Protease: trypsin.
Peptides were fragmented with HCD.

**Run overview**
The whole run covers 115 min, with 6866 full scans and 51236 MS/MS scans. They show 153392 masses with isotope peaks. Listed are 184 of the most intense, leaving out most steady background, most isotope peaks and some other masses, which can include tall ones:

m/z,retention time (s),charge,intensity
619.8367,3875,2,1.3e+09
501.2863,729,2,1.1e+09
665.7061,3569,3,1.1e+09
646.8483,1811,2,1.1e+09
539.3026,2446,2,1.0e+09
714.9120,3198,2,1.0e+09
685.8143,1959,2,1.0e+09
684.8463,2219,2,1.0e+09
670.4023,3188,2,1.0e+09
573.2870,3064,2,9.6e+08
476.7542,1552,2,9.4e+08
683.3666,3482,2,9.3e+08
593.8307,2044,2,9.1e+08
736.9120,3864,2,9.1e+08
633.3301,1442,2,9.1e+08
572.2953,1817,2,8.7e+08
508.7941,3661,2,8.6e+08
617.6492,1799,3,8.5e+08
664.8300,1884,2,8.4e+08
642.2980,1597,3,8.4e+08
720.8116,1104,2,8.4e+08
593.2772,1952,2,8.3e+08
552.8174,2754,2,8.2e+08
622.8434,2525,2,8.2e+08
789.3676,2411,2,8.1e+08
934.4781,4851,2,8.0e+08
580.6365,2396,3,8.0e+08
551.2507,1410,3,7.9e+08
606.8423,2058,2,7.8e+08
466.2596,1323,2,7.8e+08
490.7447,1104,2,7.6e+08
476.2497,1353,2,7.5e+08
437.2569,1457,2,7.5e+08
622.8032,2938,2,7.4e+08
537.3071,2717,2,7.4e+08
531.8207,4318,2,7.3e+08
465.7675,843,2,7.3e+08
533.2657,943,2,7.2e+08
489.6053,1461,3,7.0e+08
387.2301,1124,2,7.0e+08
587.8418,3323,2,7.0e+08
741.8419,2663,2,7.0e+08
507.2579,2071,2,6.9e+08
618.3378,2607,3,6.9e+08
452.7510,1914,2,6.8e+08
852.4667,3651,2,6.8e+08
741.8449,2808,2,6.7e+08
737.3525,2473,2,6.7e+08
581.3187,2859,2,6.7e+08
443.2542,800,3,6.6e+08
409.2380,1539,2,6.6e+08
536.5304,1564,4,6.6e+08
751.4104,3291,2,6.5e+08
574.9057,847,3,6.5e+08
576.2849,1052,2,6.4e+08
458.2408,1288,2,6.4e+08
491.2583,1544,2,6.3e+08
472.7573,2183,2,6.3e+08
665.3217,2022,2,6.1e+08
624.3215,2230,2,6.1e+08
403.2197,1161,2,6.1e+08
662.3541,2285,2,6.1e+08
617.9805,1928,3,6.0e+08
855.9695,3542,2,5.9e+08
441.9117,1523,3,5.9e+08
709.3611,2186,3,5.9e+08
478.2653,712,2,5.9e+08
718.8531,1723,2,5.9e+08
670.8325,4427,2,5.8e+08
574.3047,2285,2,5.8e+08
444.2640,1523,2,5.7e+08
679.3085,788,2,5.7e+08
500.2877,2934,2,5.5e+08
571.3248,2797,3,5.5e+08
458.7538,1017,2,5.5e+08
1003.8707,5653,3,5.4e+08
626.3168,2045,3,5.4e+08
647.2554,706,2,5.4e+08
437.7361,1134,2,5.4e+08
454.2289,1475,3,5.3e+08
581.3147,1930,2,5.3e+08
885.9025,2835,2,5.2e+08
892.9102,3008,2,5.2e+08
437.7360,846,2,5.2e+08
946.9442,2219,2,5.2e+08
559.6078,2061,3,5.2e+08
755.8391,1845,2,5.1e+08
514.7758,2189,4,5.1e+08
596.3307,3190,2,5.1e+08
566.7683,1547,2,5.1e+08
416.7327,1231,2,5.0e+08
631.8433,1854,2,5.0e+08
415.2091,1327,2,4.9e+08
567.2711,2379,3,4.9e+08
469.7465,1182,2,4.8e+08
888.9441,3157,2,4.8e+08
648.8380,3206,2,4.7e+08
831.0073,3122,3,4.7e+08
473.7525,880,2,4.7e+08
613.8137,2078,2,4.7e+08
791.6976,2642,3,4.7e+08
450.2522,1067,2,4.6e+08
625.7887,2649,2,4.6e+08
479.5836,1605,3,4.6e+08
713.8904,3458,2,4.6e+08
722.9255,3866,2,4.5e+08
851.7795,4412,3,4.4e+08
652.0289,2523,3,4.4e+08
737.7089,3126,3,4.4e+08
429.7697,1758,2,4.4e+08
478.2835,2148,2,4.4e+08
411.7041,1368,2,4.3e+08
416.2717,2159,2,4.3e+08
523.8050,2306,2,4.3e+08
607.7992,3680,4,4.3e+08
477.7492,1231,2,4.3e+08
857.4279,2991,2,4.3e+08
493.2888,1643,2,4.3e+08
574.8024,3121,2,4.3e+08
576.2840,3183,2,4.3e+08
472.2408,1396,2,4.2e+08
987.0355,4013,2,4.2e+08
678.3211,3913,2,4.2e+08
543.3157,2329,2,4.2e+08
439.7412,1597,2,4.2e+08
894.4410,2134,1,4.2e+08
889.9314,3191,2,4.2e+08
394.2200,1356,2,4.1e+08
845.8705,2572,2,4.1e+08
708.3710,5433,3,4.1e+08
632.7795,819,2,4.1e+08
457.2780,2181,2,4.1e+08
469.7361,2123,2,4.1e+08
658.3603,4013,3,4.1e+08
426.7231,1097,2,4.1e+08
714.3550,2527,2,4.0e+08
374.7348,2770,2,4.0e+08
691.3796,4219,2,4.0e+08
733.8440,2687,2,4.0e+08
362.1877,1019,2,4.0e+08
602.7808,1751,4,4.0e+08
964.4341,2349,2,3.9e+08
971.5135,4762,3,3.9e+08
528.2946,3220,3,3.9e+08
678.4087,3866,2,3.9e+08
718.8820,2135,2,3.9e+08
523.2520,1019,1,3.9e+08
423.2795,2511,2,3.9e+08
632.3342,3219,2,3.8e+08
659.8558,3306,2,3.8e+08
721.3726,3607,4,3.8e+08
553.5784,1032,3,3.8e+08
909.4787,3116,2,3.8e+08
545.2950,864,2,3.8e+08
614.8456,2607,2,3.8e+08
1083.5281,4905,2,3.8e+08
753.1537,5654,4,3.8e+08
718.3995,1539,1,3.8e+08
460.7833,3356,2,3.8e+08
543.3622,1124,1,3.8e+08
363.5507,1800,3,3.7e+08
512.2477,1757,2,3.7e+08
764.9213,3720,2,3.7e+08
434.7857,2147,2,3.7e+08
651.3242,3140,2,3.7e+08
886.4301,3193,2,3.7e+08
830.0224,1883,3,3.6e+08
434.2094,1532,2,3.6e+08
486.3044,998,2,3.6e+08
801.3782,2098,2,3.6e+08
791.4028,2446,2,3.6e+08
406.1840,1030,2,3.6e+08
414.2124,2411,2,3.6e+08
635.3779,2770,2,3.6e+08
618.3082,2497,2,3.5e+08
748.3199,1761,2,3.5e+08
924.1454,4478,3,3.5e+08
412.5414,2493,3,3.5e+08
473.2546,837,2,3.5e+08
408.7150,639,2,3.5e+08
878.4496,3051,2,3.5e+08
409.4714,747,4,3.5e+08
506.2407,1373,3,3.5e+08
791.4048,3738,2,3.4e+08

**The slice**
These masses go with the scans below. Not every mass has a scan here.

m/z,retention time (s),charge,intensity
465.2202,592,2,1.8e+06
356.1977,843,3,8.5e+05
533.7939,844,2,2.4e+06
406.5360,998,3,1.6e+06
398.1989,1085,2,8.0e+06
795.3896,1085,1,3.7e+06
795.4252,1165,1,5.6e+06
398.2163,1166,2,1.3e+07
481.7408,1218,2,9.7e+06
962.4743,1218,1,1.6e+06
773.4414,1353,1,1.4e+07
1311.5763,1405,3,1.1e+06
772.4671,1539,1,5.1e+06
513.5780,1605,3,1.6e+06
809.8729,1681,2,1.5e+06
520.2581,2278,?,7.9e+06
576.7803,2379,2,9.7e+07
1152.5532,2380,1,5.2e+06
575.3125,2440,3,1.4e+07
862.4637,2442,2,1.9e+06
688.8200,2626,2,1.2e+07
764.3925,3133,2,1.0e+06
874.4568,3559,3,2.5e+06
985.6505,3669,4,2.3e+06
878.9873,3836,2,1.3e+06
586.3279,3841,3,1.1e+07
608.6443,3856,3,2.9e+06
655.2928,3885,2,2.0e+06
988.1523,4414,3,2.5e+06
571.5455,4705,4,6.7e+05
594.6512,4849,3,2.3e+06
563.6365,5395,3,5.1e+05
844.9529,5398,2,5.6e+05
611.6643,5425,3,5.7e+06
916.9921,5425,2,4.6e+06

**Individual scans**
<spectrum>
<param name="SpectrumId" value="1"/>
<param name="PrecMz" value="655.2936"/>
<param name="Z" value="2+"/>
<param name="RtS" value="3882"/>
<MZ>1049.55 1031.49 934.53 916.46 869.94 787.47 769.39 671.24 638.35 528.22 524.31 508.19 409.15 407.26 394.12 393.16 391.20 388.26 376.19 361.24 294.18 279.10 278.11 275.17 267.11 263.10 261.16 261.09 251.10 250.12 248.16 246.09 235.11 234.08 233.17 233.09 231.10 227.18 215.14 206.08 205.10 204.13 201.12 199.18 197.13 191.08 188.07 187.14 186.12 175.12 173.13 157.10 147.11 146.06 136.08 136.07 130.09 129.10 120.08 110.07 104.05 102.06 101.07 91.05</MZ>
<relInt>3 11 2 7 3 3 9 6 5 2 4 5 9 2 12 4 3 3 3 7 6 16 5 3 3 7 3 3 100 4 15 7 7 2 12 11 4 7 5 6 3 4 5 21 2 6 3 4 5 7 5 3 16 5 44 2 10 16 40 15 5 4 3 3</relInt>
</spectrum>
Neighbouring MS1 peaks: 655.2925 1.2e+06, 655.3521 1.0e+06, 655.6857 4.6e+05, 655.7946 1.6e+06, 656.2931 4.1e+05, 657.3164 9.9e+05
Putative peptide: DYDFMNYITK
Est. probability: 99%
Could also be: none found
Identified fragments:
immonium M	104.05
immonium F	120.08
y1-H2O	129.10
y1-NH3	130.09
immonium Y	136.08
y1	147.11
int IT-CO	187.14
int IT-H2O	197.13
int IT	215.14
int DF-CO	235.11
int MN	246.09
y2	248.16
int NY-CO	250.12
a2	251.10
b2-H2O	261.09
int DF	263.10
int NY	278.11
b2	279.10
y3	361.24
y6-H2O(2+)	376.19
int NYI	391.20
int FMN	393.16
b3	394.12
int MNY	409.15
y4	524.31
y5	638.35
y6	769.39
y7	916.46
y8	1031.49

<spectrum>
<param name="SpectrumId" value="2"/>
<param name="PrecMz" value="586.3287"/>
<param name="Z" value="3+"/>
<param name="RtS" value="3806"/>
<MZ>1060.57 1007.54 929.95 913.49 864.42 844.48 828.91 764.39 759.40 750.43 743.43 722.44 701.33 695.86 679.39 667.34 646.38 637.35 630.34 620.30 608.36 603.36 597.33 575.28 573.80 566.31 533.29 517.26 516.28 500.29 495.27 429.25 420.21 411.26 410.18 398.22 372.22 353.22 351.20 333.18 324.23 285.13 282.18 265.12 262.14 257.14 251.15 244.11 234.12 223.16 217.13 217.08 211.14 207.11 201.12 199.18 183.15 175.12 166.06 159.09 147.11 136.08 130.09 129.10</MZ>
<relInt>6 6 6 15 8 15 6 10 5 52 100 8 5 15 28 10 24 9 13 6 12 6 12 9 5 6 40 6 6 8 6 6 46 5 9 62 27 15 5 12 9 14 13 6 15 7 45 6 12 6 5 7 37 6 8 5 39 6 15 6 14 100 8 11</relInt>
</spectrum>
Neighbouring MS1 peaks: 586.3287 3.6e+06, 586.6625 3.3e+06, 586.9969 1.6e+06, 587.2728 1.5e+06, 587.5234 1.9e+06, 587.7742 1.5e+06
Putative peptide: IHFPLAAYTPLISADK
Est. probability: 99%
Could also be: none found
Identified fragments:
y1-H2O	129.10
y1-NH3	130.09
immonium Y	136.08
y1	147.11
int PL-CO	183.15
int IS	201.12
int PL	211.14
a2	223.16
b2	251.15
int HF-CO	257.14
y2	262.14
int YT	265.12
int PLA	282.18
int HF	285.13
int PLI	324.23
y3	333.18
int PLAA	353.22
y7(2+)	372.22
b3	398.22
int PLIS	411.26
y4	420.21
int FPLA	429.25
b4	495.27
int PLAAY	516.28
y5	533.29
y11-H2O(2+)	566.31
int PLISAD	597.33
b5	608.36
y6	646.38
b6	679.39
a7	722.44
y7	743.43
b7	750.43
y8	844.48
b8	913.49
y9	1007.54
y10-H2O	1060.57

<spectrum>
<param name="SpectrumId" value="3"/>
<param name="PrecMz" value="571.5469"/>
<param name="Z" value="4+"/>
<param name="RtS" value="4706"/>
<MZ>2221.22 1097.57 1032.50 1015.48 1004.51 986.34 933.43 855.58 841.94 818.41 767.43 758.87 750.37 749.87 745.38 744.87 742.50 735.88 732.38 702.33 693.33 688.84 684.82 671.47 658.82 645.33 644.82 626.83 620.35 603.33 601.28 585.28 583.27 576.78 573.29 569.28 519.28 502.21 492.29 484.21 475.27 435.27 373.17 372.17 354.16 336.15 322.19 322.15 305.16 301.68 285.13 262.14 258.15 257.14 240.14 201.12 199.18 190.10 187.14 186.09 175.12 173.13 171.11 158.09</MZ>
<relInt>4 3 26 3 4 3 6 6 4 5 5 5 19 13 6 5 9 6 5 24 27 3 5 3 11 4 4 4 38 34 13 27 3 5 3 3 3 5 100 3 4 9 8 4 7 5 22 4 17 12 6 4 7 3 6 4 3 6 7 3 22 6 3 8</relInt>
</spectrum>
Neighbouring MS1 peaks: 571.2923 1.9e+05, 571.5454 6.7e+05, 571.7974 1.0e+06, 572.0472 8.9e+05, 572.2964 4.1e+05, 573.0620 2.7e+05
Putative peptide: KEDEVFNAVHFSLFQGLFR
Est. probability: 99%
Could also be: none found
Identified fragments:
y1-NH3	158.09
int AV	171.11
int SL-CO	173.13
y1	175.12
int NA	186.09
int SL	201.12
b2-H2O	240.14
int HF-CO	257.14
b2	258.15
int HF	285.13
y2-NH3	305.16
y2	322.19
int HFS-H2O	354.16
int HFS	372.17
b3	373.17
y3	435.27
y4-NH3	475.27
b4-H2O	484.21
y4	492.29
b4	502.21
a5	573.29
b5-H2O	583.27
b10(2+)	585.28
b5	601.28
y5-NH3	603.33
y5	620.35
b11(2+)	658.82
b12-H2O(2+)	693.33
b12(2+)	702.33
b13-H2O(2+)	749.87
b13-NH3(2+)	750.37
b13(2+)	758.87
y6	767.43
b8	933.43
y17-H2O(2+)	1004.51
b9-NH3	1015.48
b9	1032.50

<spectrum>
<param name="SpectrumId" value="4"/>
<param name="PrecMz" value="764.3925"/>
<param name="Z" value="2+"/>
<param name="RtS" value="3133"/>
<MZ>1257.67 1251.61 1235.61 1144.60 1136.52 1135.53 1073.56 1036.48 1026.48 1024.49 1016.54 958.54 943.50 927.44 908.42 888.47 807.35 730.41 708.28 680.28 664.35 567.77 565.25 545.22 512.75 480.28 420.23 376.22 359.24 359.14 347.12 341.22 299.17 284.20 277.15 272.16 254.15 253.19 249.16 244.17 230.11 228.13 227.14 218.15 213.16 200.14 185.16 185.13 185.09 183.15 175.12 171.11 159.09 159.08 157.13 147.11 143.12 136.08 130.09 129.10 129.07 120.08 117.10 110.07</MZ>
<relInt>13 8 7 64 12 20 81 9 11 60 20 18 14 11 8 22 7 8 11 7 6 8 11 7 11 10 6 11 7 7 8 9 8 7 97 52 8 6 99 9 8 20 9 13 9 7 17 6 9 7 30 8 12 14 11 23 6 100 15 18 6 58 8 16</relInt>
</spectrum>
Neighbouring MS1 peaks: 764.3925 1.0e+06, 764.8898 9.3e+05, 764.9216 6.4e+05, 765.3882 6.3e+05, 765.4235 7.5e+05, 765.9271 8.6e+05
Putative peptide: YLVQPTC[Carbamidomethyl]WYVAK
Est. probability: 99%
Could also be: none found
Identified fragments:
y1-H2O	129.10
y1-NH3	130.09
immonium Y	136.08
int VA-CO	143.12
y1	147.11
immonium W	159.09
int VA	171.11
int LV-CO	185.16
y2-H2O	200.14
int LV	213.16
y2	218.15
int VQ	228.13
a2	249.16
b2	277.15
int LVQ	341.22
int C[Carbamidomethyl]W	347.12
b3	376.22
y4	480.28
y8(2+)	512.75
int PTC[Carbamidomethyl]W	545.22
y9-H2O(2+)	567.77
int PTC[Carbamidomethyl]WY	708.28
int PTC[Carbamidomethyl]WYV	807.35
y7	927.44
y8	1024.49
y9-NH3	1135.53
y10	1251.61
Probable second peptide in the scan: TGLLAGGASAEIELAR (2+, m/z 764.92): b2 159.08, y1 175.12, b3 272.16, y3 359.24, y6 730.41, y8 888.47, y10 1016.54, y11 1073.56, y12 1144.60, y13 1257.67

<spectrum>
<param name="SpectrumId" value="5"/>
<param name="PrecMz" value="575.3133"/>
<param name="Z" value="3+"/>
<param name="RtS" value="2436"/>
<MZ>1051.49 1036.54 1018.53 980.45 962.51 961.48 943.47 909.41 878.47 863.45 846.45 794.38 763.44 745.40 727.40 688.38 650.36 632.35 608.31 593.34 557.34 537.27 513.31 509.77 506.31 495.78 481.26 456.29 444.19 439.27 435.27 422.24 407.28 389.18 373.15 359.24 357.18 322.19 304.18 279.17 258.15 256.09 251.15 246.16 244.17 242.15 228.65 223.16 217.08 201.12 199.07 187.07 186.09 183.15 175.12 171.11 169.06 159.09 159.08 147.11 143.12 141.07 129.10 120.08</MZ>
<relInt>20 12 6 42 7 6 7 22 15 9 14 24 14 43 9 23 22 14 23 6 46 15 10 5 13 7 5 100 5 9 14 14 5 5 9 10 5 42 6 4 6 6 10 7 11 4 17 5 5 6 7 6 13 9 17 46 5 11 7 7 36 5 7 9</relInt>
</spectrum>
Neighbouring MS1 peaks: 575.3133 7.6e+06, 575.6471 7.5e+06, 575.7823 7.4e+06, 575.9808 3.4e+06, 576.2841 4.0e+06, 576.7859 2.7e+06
Putative peptide: IAHLASGLDTGMTPIAR
Est. probability: 99%
Could also be: none found
Identified fragments:
int AS-H2O	141.07
int GL-CO	143.12
int AS	159.08
int GL	171.11
y1	175.12
int DT-H2O	199.07
int DT	217.08
int HL-CO	223.16
y4(2+)	228.65
y2	246.16
int HL	251.15
int SGL	258.15
y5(2+)	279.17
b3-H2O	304.18
b3	322.19
y3	359.24
a4	407.28
b4	435.27
y4-NH3	439.27
y4	456.29
b10-H2O(2+)	481.26
b5	506.31
b11-H2O(2+)	509.77
y5	557.34
b6	593.34
b7-H2O	632.35
b7	650.36
y6	688.38
y7-H2O	727.40
y7	745.40
b8	763.44
y8	846.45
b9	878.47
y9-H2O	943.47
y9	961.48
b11-H2O	1018.53
b11	1036.54

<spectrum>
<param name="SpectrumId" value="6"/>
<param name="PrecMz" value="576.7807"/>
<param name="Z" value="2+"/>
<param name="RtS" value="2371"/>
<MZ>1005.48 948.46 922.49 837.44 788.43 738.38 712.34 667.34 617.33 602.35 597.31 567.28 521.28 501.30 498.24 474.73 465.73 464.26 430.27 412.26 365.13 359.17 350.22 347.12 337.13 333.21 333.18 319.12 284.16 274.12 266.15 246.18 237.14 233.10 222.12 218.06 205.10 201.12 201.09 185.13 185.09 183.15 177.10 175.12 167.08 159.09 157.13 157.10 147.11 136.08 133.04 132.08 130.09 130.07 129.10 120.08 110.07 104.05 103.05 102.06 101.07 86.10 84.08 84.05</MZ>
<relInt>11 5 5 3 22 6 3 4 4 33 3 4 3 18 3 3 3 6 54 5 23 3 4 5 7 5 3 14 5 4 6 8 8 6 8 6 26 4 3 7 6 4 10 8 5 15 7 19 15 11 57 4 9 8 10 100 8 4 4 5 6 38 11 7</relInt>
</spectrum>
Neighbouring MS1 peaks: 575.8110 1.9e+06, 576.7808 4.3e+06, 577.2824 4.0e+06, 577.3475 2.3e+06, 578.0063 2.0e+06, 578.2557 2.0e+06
Putative peptide: FGC[Carbamidomethyl]WTAPSVK
Est. probability: 99%
Could also be: none found
Identified fragments:
immonium K-NH3	84.08
immonium F	120.08
y1-H2O	129.10
y1-NH3	130.09
immonium C(cam)	133.04
y1	147.11
int PS-CO	157.10
immonium W	159.09
int PS-H2O	167.08
a2	177.10
int PS	185.09
b2	205.10
int GC[Carbamidomethyl]	218.06
y2	246.18
int PSV-H2O	266.15
int PSV	284.16
y3	333.21
a3	337.13
b3-H2O	347.12
int WTA	359.17
b3	365.13
y4-H2O	412.26
y4	430.27
y8-H2O(2+)	465.73
y8(2+)	474.73
y5	501.30
y6	602.35
y7	788.43
y8	948.46
y9	1005.48

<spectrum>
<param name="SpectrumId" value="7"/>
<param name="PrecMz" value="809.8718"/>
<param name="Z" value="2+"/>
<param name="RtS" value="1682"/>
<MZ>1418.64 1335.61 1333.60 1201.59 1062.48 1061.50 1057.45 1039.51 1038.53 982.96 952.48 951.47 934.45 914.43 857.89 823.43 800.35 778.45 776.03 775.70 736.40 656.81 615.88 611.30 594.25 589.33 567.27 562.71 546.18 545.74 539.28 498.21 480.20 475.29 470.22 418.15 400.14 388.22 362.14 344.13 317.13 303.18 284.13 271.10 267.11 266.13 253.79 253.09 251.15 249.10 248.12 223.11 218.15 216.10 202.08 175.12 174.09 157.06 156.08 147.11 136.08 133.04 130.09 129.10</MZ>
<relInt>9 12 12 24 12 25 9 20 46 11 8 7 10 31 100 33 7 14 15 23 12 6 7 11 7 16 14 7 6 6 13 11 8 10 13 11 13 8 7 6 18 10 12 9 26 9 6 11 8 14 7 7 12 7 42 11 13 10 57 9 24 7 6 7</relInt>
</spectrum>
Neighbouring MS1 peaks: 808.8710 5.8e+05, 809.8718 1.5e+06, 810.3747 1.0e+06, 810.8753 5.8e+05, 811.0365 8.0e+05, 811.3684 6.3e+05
Putative peptide: NSSEYSQSFNGSIAK
Est. probability: 99%
Could also be: none found
Identified fragments:
y1-H2O	129.10
y1-NH3	130.09
immonium Y	136.08
y1	147.11
a2	174.09
b2	202.08
y2	218.15
b3-H2O	271.10
b4-H2O	400.14
b4	418.15
y5	475.29
y6	589.33
y12-H2O(2+)	656.81
y7	736.40
y8	823.43
y10	1038.53
y11	1201.59

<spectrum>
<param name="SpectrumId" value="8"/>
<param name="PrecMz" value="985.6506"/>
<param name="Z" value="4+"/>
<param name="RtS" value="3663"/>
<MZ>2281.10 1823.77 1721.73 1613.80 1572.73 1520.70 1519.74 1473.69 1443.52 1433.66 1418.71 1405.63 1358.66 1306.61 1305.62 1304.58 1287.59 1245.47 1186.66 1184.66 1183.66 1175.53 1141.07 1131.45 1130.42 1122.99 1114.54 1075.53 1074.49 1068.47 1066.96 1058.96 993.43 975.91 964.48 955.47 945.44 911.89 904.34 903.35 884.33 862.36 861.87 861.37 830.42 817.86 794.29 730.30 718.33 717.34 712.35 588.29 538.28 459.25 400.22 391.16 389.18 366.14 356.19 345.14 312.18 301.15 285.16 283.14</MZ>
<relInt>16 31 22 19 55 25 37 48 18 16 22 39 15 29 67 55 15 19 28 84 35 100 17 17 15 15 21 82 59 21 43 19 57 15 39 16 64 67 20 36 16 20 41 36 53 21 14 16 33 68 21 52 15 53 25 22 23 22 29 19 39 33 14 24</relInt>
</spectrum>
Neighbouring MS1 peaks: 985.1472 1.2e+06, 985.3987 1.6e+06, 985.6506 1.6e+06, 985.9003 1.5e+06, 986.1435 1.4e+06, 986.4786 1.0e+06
Putative peptide: QLC[Carbamidomethyl]GLC[Carbamidomethyl]GNNDDESTNEFYTSDNTETEDIEEFHR
Est. probability: 90%
Could also be: none found
Identified fragments:
y2	312.18
int TNE	345.14
int NEF	391.16
y3	459.25
y4	588.29
y5	717.34
y13(2+)	817.86
y6	830.42
y14(2+)	861.37
y14(2+) iso1	861.87
y15(2+)	911.89
y7	945.44
y16(2+)	993.43
y17(2+)	1066.96
y8	1074.49
y9	1175.53
y10	1304.58
y11	1405.63
y14	1721.73

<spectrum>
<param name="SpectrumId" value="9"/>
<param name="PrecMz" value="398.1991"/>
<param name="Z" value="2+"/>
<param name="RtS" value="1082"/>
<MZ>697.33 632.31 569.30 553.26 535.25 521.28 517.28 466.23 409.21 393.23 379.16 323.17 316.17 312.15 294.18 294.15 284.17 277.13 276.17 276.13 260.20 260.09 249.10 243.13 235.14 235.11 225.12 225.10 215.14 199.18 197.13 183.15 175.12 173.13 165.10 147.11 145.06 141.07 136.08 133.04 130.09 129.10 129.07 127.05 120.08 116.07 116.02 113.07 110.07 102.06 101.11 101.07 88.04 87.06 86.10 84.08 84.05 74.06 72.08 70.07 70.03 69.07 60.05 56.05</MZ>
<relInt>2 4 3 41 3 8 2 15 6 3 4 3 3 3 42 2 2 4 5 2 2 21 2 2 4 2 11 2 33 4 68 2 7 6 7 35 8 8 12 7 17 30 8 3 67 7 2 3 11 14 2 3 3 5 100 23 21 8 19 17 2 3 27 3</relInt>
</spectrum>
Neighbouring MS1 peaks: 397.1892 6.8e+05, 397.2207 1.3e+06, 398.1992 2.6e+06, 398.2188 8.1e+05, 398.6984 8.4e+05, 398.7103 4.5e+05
Putative peptide: ELSGDFK
Est. probability: 99%
Could also be: none found
Identified fragments:
immonium S	60.05
immonium E-H2O	84.05
immonium K-NH3	84.08
immonium L/I	86.10
immonium D	88.04
immonium K	101.11
a1	102.06
immonium F	120.08
int SG-H2O	127.05
y1-H2O	129.10
y1-NH3	130.09
int SG	145.06
y1	147.11
a2	215.14
b2-H2O	225.12
b2	243.13
int SGD	260.09
y2-H2O	276.17
y5(2+)	277.13
y2	294.18
b3-H2O	312.15
y3	409.21
y4	466.23
y5-H2O	535.25
y5	553.26

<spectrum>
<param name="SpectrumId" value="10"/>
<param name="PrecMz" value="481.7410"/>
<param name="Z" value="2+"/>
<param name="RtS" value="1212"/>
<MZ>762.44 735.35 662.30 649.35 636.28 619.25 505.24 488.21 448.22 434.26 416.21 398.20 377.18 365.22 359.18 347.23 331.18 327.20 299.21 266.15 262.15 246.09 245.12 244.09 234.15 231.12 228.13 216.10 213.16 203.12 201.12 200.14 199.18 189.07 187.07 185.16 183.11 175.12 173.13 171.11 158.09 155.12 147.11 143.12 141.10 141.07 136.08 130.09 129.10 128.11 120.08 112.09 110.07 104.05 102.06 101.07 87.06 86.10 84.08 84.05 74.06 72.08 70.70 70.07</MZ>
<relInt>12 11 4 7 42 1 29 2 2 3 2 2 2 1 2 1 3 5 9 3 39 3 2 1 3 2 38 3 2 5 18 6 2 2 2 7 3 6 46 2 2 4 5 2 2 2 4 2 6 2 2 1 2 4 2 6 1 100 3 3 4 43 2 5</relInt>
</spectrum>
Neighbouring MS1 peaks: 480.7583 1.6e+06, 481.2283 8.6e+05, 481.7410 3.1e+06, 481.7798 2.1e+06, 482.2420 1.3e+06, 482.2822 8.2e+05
Putative peptide: GGLVMGADSR
Est. probability: 99%
Could also be: none found
Identified fragments:
immonium V	72.08
immonium L/I	86.10
a2	87.06
immonium M	104.05
immonium R-NH3	112.09
int GL-CO	143.12
y1-NH3	158.09
int GL	171.11
y1	175.12
int LV-CO	185.16
int AD	187.07
int MG	189.07
a3	200.14
int VM-CO	203.12
int LV	213.16
b3	228.13
int VM	231.12
int GAD	244.09
y2-NH3	245.12
y2	262.15
a4	299.21
b4	327.20
int VMGA	359.18
y3	377.18
y4	448.22
y5-NH3	488.21
y5	505.24
y6-NH3	619.25
y6	636.28
y7	735.35

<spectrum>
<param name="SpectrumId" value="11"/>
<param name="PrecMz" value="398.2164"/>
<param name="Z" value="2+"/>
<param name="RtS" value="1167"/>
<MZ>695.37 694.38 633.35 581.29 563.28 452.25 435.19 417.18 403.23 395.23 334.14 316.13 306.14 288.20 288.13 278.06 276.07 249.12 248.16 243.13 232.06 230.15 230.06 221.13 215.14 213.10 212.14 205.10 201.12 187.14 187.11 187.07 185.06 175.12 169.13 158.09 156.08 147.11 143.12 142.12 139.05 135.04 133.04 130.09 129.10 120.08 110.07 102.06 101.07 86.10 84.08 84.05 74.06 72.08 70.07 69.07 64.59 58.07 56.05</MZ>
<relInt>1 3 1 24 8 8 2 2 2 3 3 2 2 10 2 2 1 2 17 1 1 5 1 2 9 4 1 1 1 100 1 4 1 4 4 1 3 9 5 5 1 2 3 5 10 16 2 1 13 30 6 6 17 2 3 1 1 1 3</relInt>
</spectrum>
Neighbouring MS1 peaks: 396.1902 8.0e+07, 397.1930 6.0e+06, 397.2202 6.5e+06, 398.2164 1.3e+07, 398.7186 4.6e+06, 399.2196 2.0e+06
Putative peptide: TIEGFTK
Est. probability: 99%
Could also be: none found
Identified fragments:
a1	74.06
immonium E-H2O	84.05
immonium K-NH3	84.08
immonium L/I	86.10
immonium E	102.06
immonium F	120.08
y1-H2O	129.10
y1-NH3	130.09
y1	147.11
int EG	187.07
a2	187.14
int GF	205.10
b2	215.14
int FT-CO	221.13
y2-H2O	230.15
int IE	243.13
y2	248.16
int FT	249.12
int GFT-H2O	288.13
int GFT	306.14
int EGF-H2O	316.13
int EGF	334.14
y3	395.23
int EGFT	435.19
y4	452.25
y5-H2O	563.28
y5	581.29
y6	694.38

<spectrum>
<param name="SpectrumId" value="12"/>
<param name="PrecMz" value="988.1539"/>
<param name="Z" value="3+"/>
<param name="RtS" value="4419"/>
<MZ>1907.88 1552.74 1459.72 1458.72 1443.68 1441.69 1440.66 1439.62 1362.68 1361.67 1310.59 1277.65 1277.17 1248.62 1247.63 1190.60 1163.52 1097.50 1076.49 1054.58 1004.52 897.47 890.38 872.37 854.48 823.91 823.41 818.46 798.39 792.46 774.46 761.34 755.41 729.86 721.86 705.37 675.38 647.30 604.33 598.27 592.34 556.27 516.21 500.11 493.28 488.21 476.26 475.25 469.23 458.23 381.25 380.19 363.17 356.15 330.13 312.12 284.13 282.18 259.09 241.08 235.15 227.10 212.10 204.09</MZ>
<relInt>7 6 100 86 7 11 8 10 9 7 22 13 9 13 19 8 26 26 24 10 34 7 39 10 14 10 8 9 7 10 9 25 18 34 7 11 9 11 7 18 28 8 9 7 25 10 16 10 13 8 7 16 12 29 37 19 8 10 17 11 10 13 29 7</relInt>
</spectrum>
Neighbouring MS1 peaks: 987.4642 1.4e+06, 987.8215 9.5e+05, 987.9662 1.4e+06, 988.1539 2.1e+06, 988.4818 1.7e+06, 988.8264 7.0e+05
Putative peptide: YVPNPALVSLPEELEFSSVENGDQEAK at M+1
Est. probability: 90%
Could also be: none found
Identified fragments:
a2	235.15
int PAL	282.18
int PEE	356.15
int PNPA	380.19
int PALV	381.25
y4-NH3	458.23
int LPEE	469.23
y4	475.25
int PNPAL	493.28
int PNPALV	592.34
int PEELE	598.27
y6	647.30
b7	755.41
y7	761.34
b8	854.48
y8-H2O	872.37
y8	890.38
b10	1054.58
y10	1076.49
y11	1163.52
y12	1310.59
y13	1439.62
y14	1552.74
y17	1907.88

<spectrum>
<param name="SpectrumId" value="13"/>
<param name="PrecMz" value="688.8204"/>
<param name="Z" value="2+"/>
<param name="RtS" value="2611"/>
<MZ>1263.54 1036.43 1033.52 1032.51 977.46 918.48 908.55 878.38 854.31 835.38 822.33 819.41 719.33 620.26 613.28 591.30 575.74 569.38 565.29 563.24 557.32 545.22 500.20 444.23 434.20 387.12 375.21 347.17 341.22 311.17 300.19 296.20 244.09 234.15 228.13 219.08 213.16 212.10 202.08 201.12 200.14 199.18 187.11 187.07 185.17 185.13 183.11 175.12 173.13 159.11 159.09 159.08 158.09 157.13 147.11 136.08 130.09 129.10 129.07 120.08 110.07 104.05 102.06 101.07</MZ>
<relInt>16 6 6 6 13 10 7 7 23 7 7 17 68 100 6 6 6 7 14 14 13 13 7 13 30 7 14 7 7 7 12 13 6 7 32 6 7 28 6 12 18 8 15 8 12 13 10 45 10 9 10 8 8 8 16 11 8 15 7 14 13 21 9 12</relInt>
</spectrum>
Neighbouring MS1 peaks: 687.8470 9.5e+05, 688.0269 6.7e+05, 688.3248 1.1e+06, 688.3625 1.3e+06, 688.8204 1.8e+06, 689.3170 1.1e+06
Putative peptide: MDPNVDLEDISK at M+1
Est. probability: 65%
Could also be: MDPN[Deamidated]VDLEDISK (25%)
The extra dalton could be deamidation or an isotope peak.
Identified fragments (best match):
immonium E	102.06
immonium M	104.05
y1-H2O	129.10
y1-NH3	130.09
y1	147.11
a2	219.08
y2	234.15
y10(2+)	565.29
y5	591.30
y7	819.41
y8	918.48

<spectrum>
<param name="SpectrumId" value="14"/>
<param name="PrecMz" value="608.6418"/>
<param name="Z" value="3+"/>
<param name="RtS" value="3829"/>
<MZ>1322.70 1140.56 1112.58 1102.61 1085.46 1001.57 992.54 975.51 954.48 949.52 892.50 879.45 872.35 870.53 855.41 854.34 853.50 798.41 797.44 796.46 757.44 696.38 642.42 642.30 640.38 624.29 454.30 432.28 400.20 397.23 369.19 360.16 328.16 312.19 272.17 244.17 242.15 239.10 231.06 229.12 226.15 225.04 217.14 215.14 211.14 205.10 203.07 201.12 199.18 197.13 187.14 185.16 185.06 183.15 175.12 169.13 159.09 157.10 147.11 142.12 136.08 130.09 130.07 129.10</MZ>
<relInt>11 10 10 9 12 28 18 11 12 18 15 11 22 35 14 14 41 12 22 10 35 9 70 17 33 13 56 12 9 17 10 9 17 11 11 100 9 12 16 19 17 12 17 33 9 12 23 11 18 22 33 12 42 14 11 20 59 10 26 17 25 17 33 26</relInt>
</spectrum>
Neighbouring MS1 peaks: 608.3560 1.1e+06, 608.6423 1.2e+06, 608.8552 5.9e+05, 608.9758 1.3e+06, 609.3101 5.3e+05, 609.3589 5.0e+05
Putative peptide: DDPDRWSVGGVWPLPK
Est. probability: 99%
Could also be: none found
Identified fragments:
y1-H2O	129.10
y1-NH3	130.09
y1	147.11
immonium W	159.09
a2	203.07
y2-H2O	226.15
b2	231.06
y2	244.17
y5-NH3(2+)	312.19
int PDR	369.19
int WPL	397.23
int GGVW	400.20
y4	454.30
y5	640.38
int PDRWS	642.30
y14(2+)	797.44
y8	853.50
b7-H2O	854.34
b7	872.35
b10	1085.46
Probable second peptide in the scan: LTMLDPLTLAK (2+, m/z 608.36): b2 215.14, y4 432.28, y6 642.42, y7 757.44, y8 870.53, y9 1001.57

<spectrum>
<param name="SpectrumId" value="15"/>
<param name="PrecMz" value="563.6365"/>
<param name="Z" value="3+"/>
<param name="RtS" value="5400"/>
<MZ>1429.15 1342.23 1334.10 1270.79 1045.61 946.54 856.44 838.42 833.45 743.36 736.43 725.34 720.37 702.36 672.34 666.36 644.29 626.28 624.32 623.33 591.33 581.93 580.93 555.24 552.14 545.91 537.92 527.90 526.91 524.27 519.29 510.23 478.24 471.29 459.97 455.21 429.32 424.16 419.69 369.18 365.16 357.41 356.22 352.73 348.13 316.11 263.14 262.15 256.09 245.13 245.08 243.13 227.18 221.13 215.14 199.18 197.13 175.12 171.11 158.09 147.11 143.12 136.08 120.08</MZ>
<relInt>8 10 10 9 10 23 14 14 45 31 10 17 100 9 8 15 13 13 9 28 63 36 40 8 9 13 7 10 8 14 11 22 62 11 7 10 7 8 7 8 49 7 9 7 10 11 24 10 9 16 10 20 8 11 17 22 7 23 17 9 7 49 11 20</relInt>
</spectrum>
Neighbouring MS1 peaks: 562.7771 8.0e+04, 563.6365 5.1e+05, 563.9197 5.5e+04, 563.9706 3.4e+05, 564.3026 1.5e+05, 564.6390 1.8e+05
Putative peptide: GLGTDEAVLIEILCSR
Est. probability: 99%
Could also be: none found
Identified fragments:
a2	143.12
y1-NH3	158.09
b2	171.11
y1	175.12
int LI-CO	199.18
int IE-CO	215.14
int LI	227.18
int IE	243.13
int DE	245.08
y2-NH3	245.13
y2	262.15
int DEA	316.11
y3-NH3	348.13
int LIE	356.22
y3	365.16
y4	478.24
b6-H2O	555.24
y5	591.33
b7-H2O	626.28
b7	644.29
y6-H2O	702.36
y6	720.37
b8-H2O	725.34
b8	743.36
y7	833.45
b9	856.44
y8	946.54
y9	1045.61

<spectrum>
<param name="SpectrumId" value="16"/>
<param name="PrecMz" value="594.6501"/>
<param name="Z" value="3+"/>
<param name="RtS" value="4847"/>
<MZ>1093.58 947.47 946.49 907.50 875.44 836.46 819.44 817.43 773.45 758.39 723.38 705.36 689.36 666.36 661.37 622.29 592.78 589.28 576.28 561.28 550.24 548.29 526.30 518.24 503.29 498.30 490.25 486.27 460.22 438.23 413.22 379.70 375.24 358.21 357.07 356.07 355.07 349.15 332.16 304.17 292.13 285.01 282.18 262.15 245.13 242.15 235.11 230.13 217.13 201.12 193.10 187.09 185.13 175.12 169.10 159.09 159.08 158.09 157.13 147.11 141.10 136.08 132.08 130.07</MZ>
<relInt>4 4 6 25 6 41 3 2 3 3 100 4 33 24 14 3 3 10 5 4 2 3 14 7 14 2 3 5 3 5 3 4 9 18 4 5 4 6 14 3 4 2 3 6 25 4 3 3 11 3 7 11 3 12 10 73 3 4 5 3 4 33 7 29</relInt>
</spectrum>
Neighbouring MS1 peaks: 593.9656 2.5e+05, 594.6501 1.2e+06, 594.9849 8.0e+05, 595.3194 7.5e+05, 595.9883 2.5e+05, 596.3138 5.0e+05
Putative peptide: PFLPAYWALGYQLSR
Est. probability: 99%
Could also be: none found
Identified fragments:
immonium Y	136.08
int PA-CO	141.10
int AL-CO	157.13
y1-NH3	158.09
immonium W	159.09
int PA	169.10
y1	175.12
int AL	185.13
int LS	201.12
a2	217.13
int AY	235.11
int QL	242.15
b2	245.13
y2	262.15
int LPA	282.18
int YQ	292.13
int PAY	332.16
int GYQ	349.15
b3	358.21
y3	375.24
y4-NH3	486.27
a5	498.30
y4	503.29
int PAYW	518.24
b5	526.30
int PAYWA	589.28
a6	661.37
y5	666.36
b6	689.36
y6-H2O	705.36
y6	723.38
y7-NH3	819.44
y7	836.46
b7	875.44
y8	907.50
b8	946.49
y9	1093.58

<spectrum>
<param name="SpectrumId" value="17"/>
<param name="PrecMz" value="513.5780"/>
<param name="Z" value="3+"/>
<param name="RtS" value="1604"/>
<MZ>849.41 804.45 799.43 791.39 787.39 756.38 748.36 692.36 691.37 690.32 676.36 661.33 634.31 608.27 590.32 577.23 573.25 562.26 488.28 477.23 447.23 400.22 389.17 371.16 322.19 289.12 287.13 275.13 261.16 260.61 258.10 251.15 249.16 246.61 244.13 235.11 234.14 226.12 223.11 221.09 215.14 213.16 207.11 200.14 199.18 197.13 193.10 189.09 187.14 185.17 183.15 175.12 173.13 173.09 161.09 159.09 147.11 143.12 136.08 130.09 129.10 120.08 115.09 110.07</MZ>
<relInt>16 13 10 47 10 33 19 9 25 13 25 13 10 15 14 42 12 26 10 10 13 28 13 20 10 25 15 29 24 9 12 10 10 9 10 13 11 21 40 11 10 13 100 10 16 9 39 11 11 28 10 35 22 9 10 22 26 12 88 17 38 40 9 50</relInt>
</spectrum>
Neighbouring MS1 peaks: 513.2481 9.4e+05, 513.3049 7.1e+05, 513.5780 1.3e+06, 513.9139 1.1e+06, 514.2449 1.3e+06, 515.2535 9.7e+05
Putative peptide: HHNMGITSVDWNK
Est. probability: 99%
Could also be: none found
Identified fragments:
immonium H	110.07
y1-H2O	129.10
y1-NH3	130.09
y1	147.11
immonium W	159.09
y2-NH3	244.13
b4(2+)	260.61
y2	261.16
b2	275.13
b5(2+)	289.12
b3-H2O	371.16
b3	389.17
y3	447.23
y4	562.26
b5	577.23
y5	661.33
b6	690.32
y6	748.36
y7	849.41

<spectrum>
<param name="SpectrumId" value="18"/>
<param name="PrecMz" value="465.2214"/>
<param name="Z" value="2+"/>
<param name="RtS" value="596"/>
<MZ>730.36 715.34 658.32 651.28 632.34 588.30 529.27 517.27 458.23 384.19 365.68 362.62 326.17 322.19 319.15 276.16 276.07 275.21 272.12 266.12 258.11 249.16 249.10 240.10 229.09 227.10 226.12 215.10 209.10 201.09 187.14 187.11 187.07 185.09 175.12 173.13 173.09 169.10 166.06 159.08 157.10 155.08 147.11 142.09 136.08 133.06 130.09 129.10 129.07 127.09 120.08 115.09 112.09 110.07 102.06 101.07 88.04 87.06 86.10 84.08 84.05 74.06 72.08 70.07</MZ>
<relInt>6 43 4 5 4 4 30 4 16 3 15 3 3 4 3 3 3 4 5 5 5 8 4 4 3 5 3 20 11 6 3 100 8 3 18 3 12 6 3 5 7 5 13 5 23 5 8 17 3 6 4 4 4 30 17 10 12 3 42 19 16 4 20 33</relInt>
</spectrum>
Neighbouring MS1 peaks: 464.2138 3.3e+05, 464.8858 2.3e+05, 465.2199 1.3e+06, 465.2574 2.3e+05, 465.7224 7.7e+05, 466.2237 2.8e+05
Putative peptide: DVGEAGPER
Est. probability: 99%
Could also be: none found
Identified fragments:
immonium P	70.07
immonium V	72.08
immonium E-H2O	84.05
a1	88.04
int AG-CO	101.07
immonium E	102.06
immonium R-NH3	112.09
int GP-CO	127.09
int AG	129.07
int VG-CO	129.10
int GP	155.08
int VG	157.10
int GE-CO	159.08
int EA-CO	173.09
y1	175.12
int GE	187.07
a2	187.11
int EA	201.09
b2	215.10
int AGP	226.12
int PE	227.10
int GEA-H2O	240.10
int GEA	258.11
b3	272.12
y3-NH3	384.19
y4	458.23
y5	529.27
y6	658.32
y7	715.34

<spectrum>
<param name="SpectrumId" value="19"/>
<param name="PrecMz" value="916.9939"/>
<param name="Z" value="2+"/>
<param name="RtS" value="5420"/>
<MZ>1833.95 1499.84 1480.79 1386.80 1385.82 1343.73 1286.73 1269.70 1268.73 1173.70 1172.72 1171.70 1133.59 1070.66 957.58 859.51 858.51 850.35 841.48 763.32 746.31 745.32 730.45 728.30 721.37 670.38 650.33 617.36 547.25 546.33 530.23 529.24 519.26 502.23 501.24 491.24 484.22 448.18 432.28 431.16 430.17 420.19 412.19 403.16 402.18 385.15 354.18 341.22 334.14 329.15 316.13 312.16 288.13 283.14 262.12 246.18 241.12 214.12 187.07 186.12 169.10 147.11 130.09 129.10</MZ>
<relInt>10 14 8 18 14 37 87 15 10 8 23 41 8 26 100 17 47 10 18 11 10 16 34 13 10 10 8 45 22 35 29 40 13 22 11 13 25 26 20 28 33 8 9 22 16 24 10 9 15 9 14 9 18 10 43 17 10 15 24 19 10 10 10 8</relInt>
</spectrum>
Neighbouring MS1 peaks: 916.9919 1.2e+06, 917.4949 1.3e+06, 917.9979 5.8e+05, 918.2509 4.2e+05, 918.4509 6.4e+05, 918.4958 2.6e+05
Putative peptide: EGFNVDTIVQLANSVVK
Est. probability: 99%
Could also be: none found
Identified fragments:
y1-H2O	129.10
y1-NH3	130.09
y1	147.11
int NV-CO	186.12
b2	187.07
int NV	214.12
y2	246.18
int FN	262.12
b3-H2O	316.13
int NVD	329.15
b3	334.14
int IVQ	341.22
a4	420.19
b4-H2O	430.17
b4-NH3	431.16
y4	432.28
b4	448.18
a5	519.26
b5-H2O	529.24
b5-NH3	530.23
y5	546.33
b5	547.25
y6	617.36
y7	730.45
b7-H2O	745.32
b7	763.32
y8-NH3	841.48
y8	858.51
y9	957.58
y10	1070.66
y11	1171.70
y12-H2O	1268.73
y12-NH3	1269.70
y12	1286.73
y13	1385.82
y14	1499.84

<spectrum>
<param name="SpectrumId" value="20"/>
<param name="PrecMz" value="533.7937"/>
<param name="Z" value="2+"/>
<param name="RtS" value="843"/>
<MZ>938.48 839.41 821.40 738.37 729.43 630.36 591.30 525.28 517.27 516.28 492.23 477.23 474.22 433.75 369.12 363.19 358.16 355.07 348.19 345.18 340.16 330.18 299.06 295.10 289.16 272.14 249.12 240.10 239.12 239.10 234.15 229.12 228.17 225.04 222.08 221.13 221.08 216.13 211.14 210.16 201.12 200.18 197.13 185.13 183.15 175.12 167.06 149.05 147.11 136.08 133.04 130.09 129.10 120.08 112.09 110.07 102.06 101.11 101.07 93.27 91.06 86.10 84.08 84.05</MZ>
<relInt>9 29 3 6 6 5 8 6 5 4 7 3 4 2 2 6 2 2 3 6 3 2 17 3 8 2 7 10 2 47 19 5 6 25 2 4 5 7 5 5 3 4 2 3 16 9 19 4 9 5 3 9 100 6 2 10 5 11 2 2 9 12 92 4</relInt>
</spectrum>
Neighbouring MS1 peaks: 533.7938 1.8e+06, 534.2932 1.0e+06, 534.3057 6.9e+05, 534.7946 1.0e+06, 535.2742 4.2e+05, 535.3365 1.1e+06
Putative peptide: KVTFVEESK
Est. probability: 99%
Could also be: none found
Identified fragments:
immonium E-H2O	84.05
immonium K-NH3	84.08
a1	101.11
immonium E	102.06
immonium F	120.08
y1-H2O	129.10
y1-NH3	130.09
y1	147.11
a2	200.18
b2-H2O	210.16
b2-NH3	211.14
y2-H2O	216.13
b2	228.17
y2	234.15
int VTF-H2O	330.18
y3-H2O	345.18
int VTF	348.19
int VEE	358.16
y3	363.19
y4-H2O	474.22
int TFVE	477.23
y4	492.23
precursor-NH3(2+)	525.28
y5	591.30
y6	738.37
y7-H2O	821.40
y7	839.41
y8	938.48

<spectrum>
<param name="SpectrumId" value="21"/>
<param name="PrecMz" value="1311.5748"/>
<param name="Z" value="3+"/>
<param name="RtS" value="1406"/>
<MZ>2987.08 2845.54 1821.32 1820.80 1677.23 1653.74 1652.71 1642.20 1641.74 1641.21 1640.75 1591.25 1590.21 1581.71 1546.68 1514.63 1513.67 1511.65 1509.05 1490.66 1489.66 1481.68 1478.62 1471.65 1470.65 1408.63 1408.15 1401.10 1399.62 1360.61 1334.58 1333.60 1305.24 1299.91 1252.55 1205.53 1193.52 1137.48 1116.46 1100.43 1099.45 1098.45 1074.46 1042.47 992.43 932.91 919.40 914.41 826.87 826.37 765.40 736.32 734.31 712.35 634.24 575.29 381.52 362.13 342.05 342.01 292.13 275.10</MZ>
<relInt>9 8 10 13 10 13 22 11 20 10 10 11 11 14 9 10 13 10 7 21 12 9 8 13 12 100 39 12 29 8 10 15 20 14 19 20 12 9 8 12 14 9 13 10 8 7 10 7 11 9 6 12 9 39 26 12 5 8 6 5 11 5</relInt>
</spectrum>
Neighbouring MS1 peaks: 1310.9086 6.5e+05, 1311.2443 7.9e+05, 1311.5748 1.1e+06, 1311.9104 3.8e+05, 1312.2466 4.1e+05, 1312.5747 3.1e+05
Putative peptide: QYSSNATSNYPSQTQQYQQQQHQ[Deamidated]YQSDHSNAQR at M+1
Est. probability: 40%
Could also be: QYSSNATSNYPSQTQQYQQQQHQYQSDHSNAQR at M+2 (10%); QYSSNATSNYPSQTQQYQ[Deamidated]QQQHQYQSDHSNAQR at M+1 (10%); QYSSNATSNYPSQTQQYQQ[Deamidated]QQHQYQSDHSNAQR at M+1 (10%)
The extra dalton could be deamidation or an isotope peak.
Identified fragments (best match):
b2-NH3	275.10
b2	292.13
b3-NH3	362.13
y5	575.29
b6-NH3	634.24
y6	712.35
b7-H2O	734.31
y12(2+)	736.32
y8	914.41
y15-H2O(2+)	919.40
y16(2+)	992.43
y9	1042.47
b10-H2O	1098.45
b10-NH3	1099.45
b10	1116.46
y19-NH3(2+)	1193.52
y10	1205.53
y20(2+)	1252.55
precursor-H2O(3+)	1305.24
y11	1334.58
y23-H2O(2+)	1399.62
y23(2+)	1408.63
y12	1471.65
b14-H2O	1511.65
y27(2+)	1641.21
y31(2+)	1820.80

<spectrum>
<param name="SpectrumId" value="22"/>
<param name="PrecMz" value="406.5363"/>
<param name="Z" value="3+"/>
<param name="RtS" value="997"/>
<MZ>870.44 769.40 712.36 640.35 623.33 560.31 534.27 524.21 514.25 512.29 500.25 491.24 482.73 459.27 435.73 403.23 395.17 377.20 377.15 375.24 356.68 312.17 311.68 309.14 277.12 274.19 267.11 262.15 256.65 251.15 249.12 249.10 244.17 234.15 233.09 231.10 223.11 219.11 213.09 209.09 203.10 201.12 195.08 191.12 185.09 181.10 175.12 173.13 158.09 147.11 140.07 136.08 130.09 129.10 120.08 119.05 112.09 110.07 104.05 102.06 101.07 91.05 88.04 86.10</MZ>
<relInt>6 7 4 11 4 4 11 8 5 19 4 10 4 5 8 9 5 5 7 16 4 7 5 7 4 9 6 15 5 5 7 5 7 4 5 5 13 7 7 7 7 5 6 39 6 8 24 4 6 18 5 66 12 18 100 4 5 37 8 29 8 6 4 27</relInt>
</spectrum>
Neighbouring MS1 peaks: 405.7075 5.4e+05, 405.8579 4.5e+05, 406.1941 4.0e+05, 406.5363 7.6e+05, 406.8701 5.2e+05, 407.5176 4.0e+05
Putative peptide: AFETEQHLSR
Est. probability: 99%
Could also be: none found
Identified fragments:
immonium L/I	86.10
immonium Q	101.07
immonium E	102.06
immonium H	110.07
immonium R-NH3	112.09
immonium F	120.08
y1-NH3	158.09
int LS-CO	173.13
y1	175.12
a2	191.12
int LS	201.12
int ET-CO	203.10
int ET-H2O	213.09
b2	219.11
int ET	231.10
int FE-CO	249.12
int HL	251.15
y4(2+)	256.65
y2	262.15
int FE	277.12
y5-H2O(2+)	311.68
y5-NH3(2+)	312.17
y3	375.24
int EQH-H2O	377.15
int EQH	395.17
y7(2+)	435.73
y8-H2O(2+)	491.24
y8(2+)	500.25
y4	512.29
y5-NH3	623.33
y5	640.35
y6	769.40
y7	870.44

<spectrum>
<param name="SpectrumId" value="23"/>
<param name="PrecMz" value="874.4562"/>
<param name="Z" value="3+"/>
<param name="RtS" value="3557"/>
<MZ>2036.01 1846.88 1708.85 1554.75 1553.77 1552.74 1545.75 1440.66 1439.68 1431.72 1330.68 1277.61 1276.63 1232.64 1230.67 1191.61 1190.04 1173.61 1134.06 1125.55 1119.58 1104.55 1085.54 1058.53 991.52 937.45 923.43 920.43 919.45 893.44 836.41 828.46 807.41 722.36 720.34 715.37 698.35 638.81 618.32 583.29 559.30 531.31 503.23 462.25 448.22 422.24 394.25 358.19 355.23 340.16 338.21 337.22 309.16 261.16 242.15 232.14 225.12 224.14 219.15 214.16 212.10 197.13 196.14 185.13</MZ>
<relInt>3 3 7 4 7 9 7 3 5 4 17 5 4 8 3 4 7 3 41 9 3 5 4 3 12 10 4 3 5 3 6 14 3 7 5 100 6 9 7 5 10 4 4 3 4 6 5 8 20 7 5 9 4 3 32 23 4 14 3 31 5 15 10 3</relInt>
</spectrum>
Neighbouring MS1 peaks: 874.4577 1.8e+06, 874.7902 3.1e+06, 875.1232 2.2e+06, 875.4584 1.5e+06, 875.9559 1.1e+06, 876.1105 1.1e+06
Putative peptide: QLIPPNLHYNTPNQYIPGLTDGR
Est. probability: 99%
Could also be: none found
Identified fragments:
int PN	212.10
a2	214.16
b2-H2O	224.14
b2-NH3	225.12
y2	232.14
b2	242.15
int PPN	309.16
b3-H2O	337.22
b3-NH3	338.21
int PNQ	340.16
b3	355.23
y7(2+)	358.19
int IPPN	422.24
y4	448.22
int PNLH	462.25
int PNQY	503.23
int PPNLH	559.30
y6	618.32
y7-NH3	698.35
y7	715.37
int PPNLHY	722.36
b14-NH3(2+)	807.41
y8	828.46
y9	991.52
y19(2+)	1085.54
y10	1119.58
y20-NH3(2+)	1125.55
y20(2+)	1134.06
b10-NH3	1173.61
y12	1330.68
y13	1431.72
y15	1708.85

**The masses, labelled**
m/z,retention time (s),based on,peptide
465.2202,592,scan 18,DVGEAGPER
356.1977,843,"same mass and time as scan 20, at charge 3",KVTFVEESK
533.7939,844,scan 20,KVTFVEESK
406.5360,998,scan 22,AFETEQHLSR
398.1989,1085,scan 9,ELSGDFK
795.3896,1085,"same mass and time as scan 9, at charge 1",ELSGDFK
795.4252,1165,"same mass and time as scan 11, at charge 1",TIEGFTK
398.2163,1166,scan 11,TIEGFTK
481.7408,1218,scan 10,GGLVMGADSR
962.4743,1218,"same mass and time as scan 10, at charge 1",GGLVMGADSR
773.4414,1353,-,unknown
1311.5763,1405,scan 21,QYSSNATSNYPSQTQQYQQQQHQ[Deamidated]YQSDHSNAQR at M+1 (only a guess)
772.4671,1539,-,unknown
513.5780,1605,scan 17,HHNMGITSVDWNK
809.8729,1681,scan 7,NSSEYSQSFNGSIAK
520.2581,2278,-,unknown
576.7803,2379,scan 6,FGC[Carbamidomethyl]WTAPSVK
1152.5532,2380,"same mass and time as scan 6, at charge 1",FGC[Carbamidomethyl]WTAPSVK
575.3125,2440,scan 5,IAHLASGLDTGMTPIAR
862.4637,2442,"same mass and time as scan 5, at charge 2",IAHLASGLDTGMTPIAR
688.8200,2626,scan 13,MDPNVDLEDISK at M+1 (uncertain)
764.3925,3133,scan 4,YLVQPTC[Carbamidomethyl]WYVAK
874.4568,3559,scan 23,QLIPPNLHYNTPNQYIPGLTDGR
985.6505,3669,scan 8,QLC[Carbamidomethyl]GLC[Carbamidomethyl]GNNDDESTNEFYTSDNTETEDIEEFHR
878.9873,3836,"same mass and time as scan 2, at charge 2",IHFPLAAYTPLISADK
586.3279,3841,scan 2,IHFPLAAYTPLISADK
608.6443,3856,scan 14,DDPDRWSVGGVWPLPK
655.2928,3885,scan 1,DYDFMNYITK
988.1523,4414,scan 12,YVPNPALVSLPEELEFSSVENGDQEAK at M+1
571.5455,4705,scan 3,KEDEVFNAVHFSLFQGLFR
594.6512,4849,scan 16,PFLPAYWALGYQLSR
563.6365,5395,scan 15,GLGTDEAVLIEILCSR
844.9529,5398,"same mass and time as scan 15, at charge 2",GLGTDEAVLIEILCSR
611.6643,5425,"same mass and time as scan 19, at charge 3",EGFNVDTIVQLANSVVK
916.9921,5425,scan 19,EGFNVDTIVQLANSVVK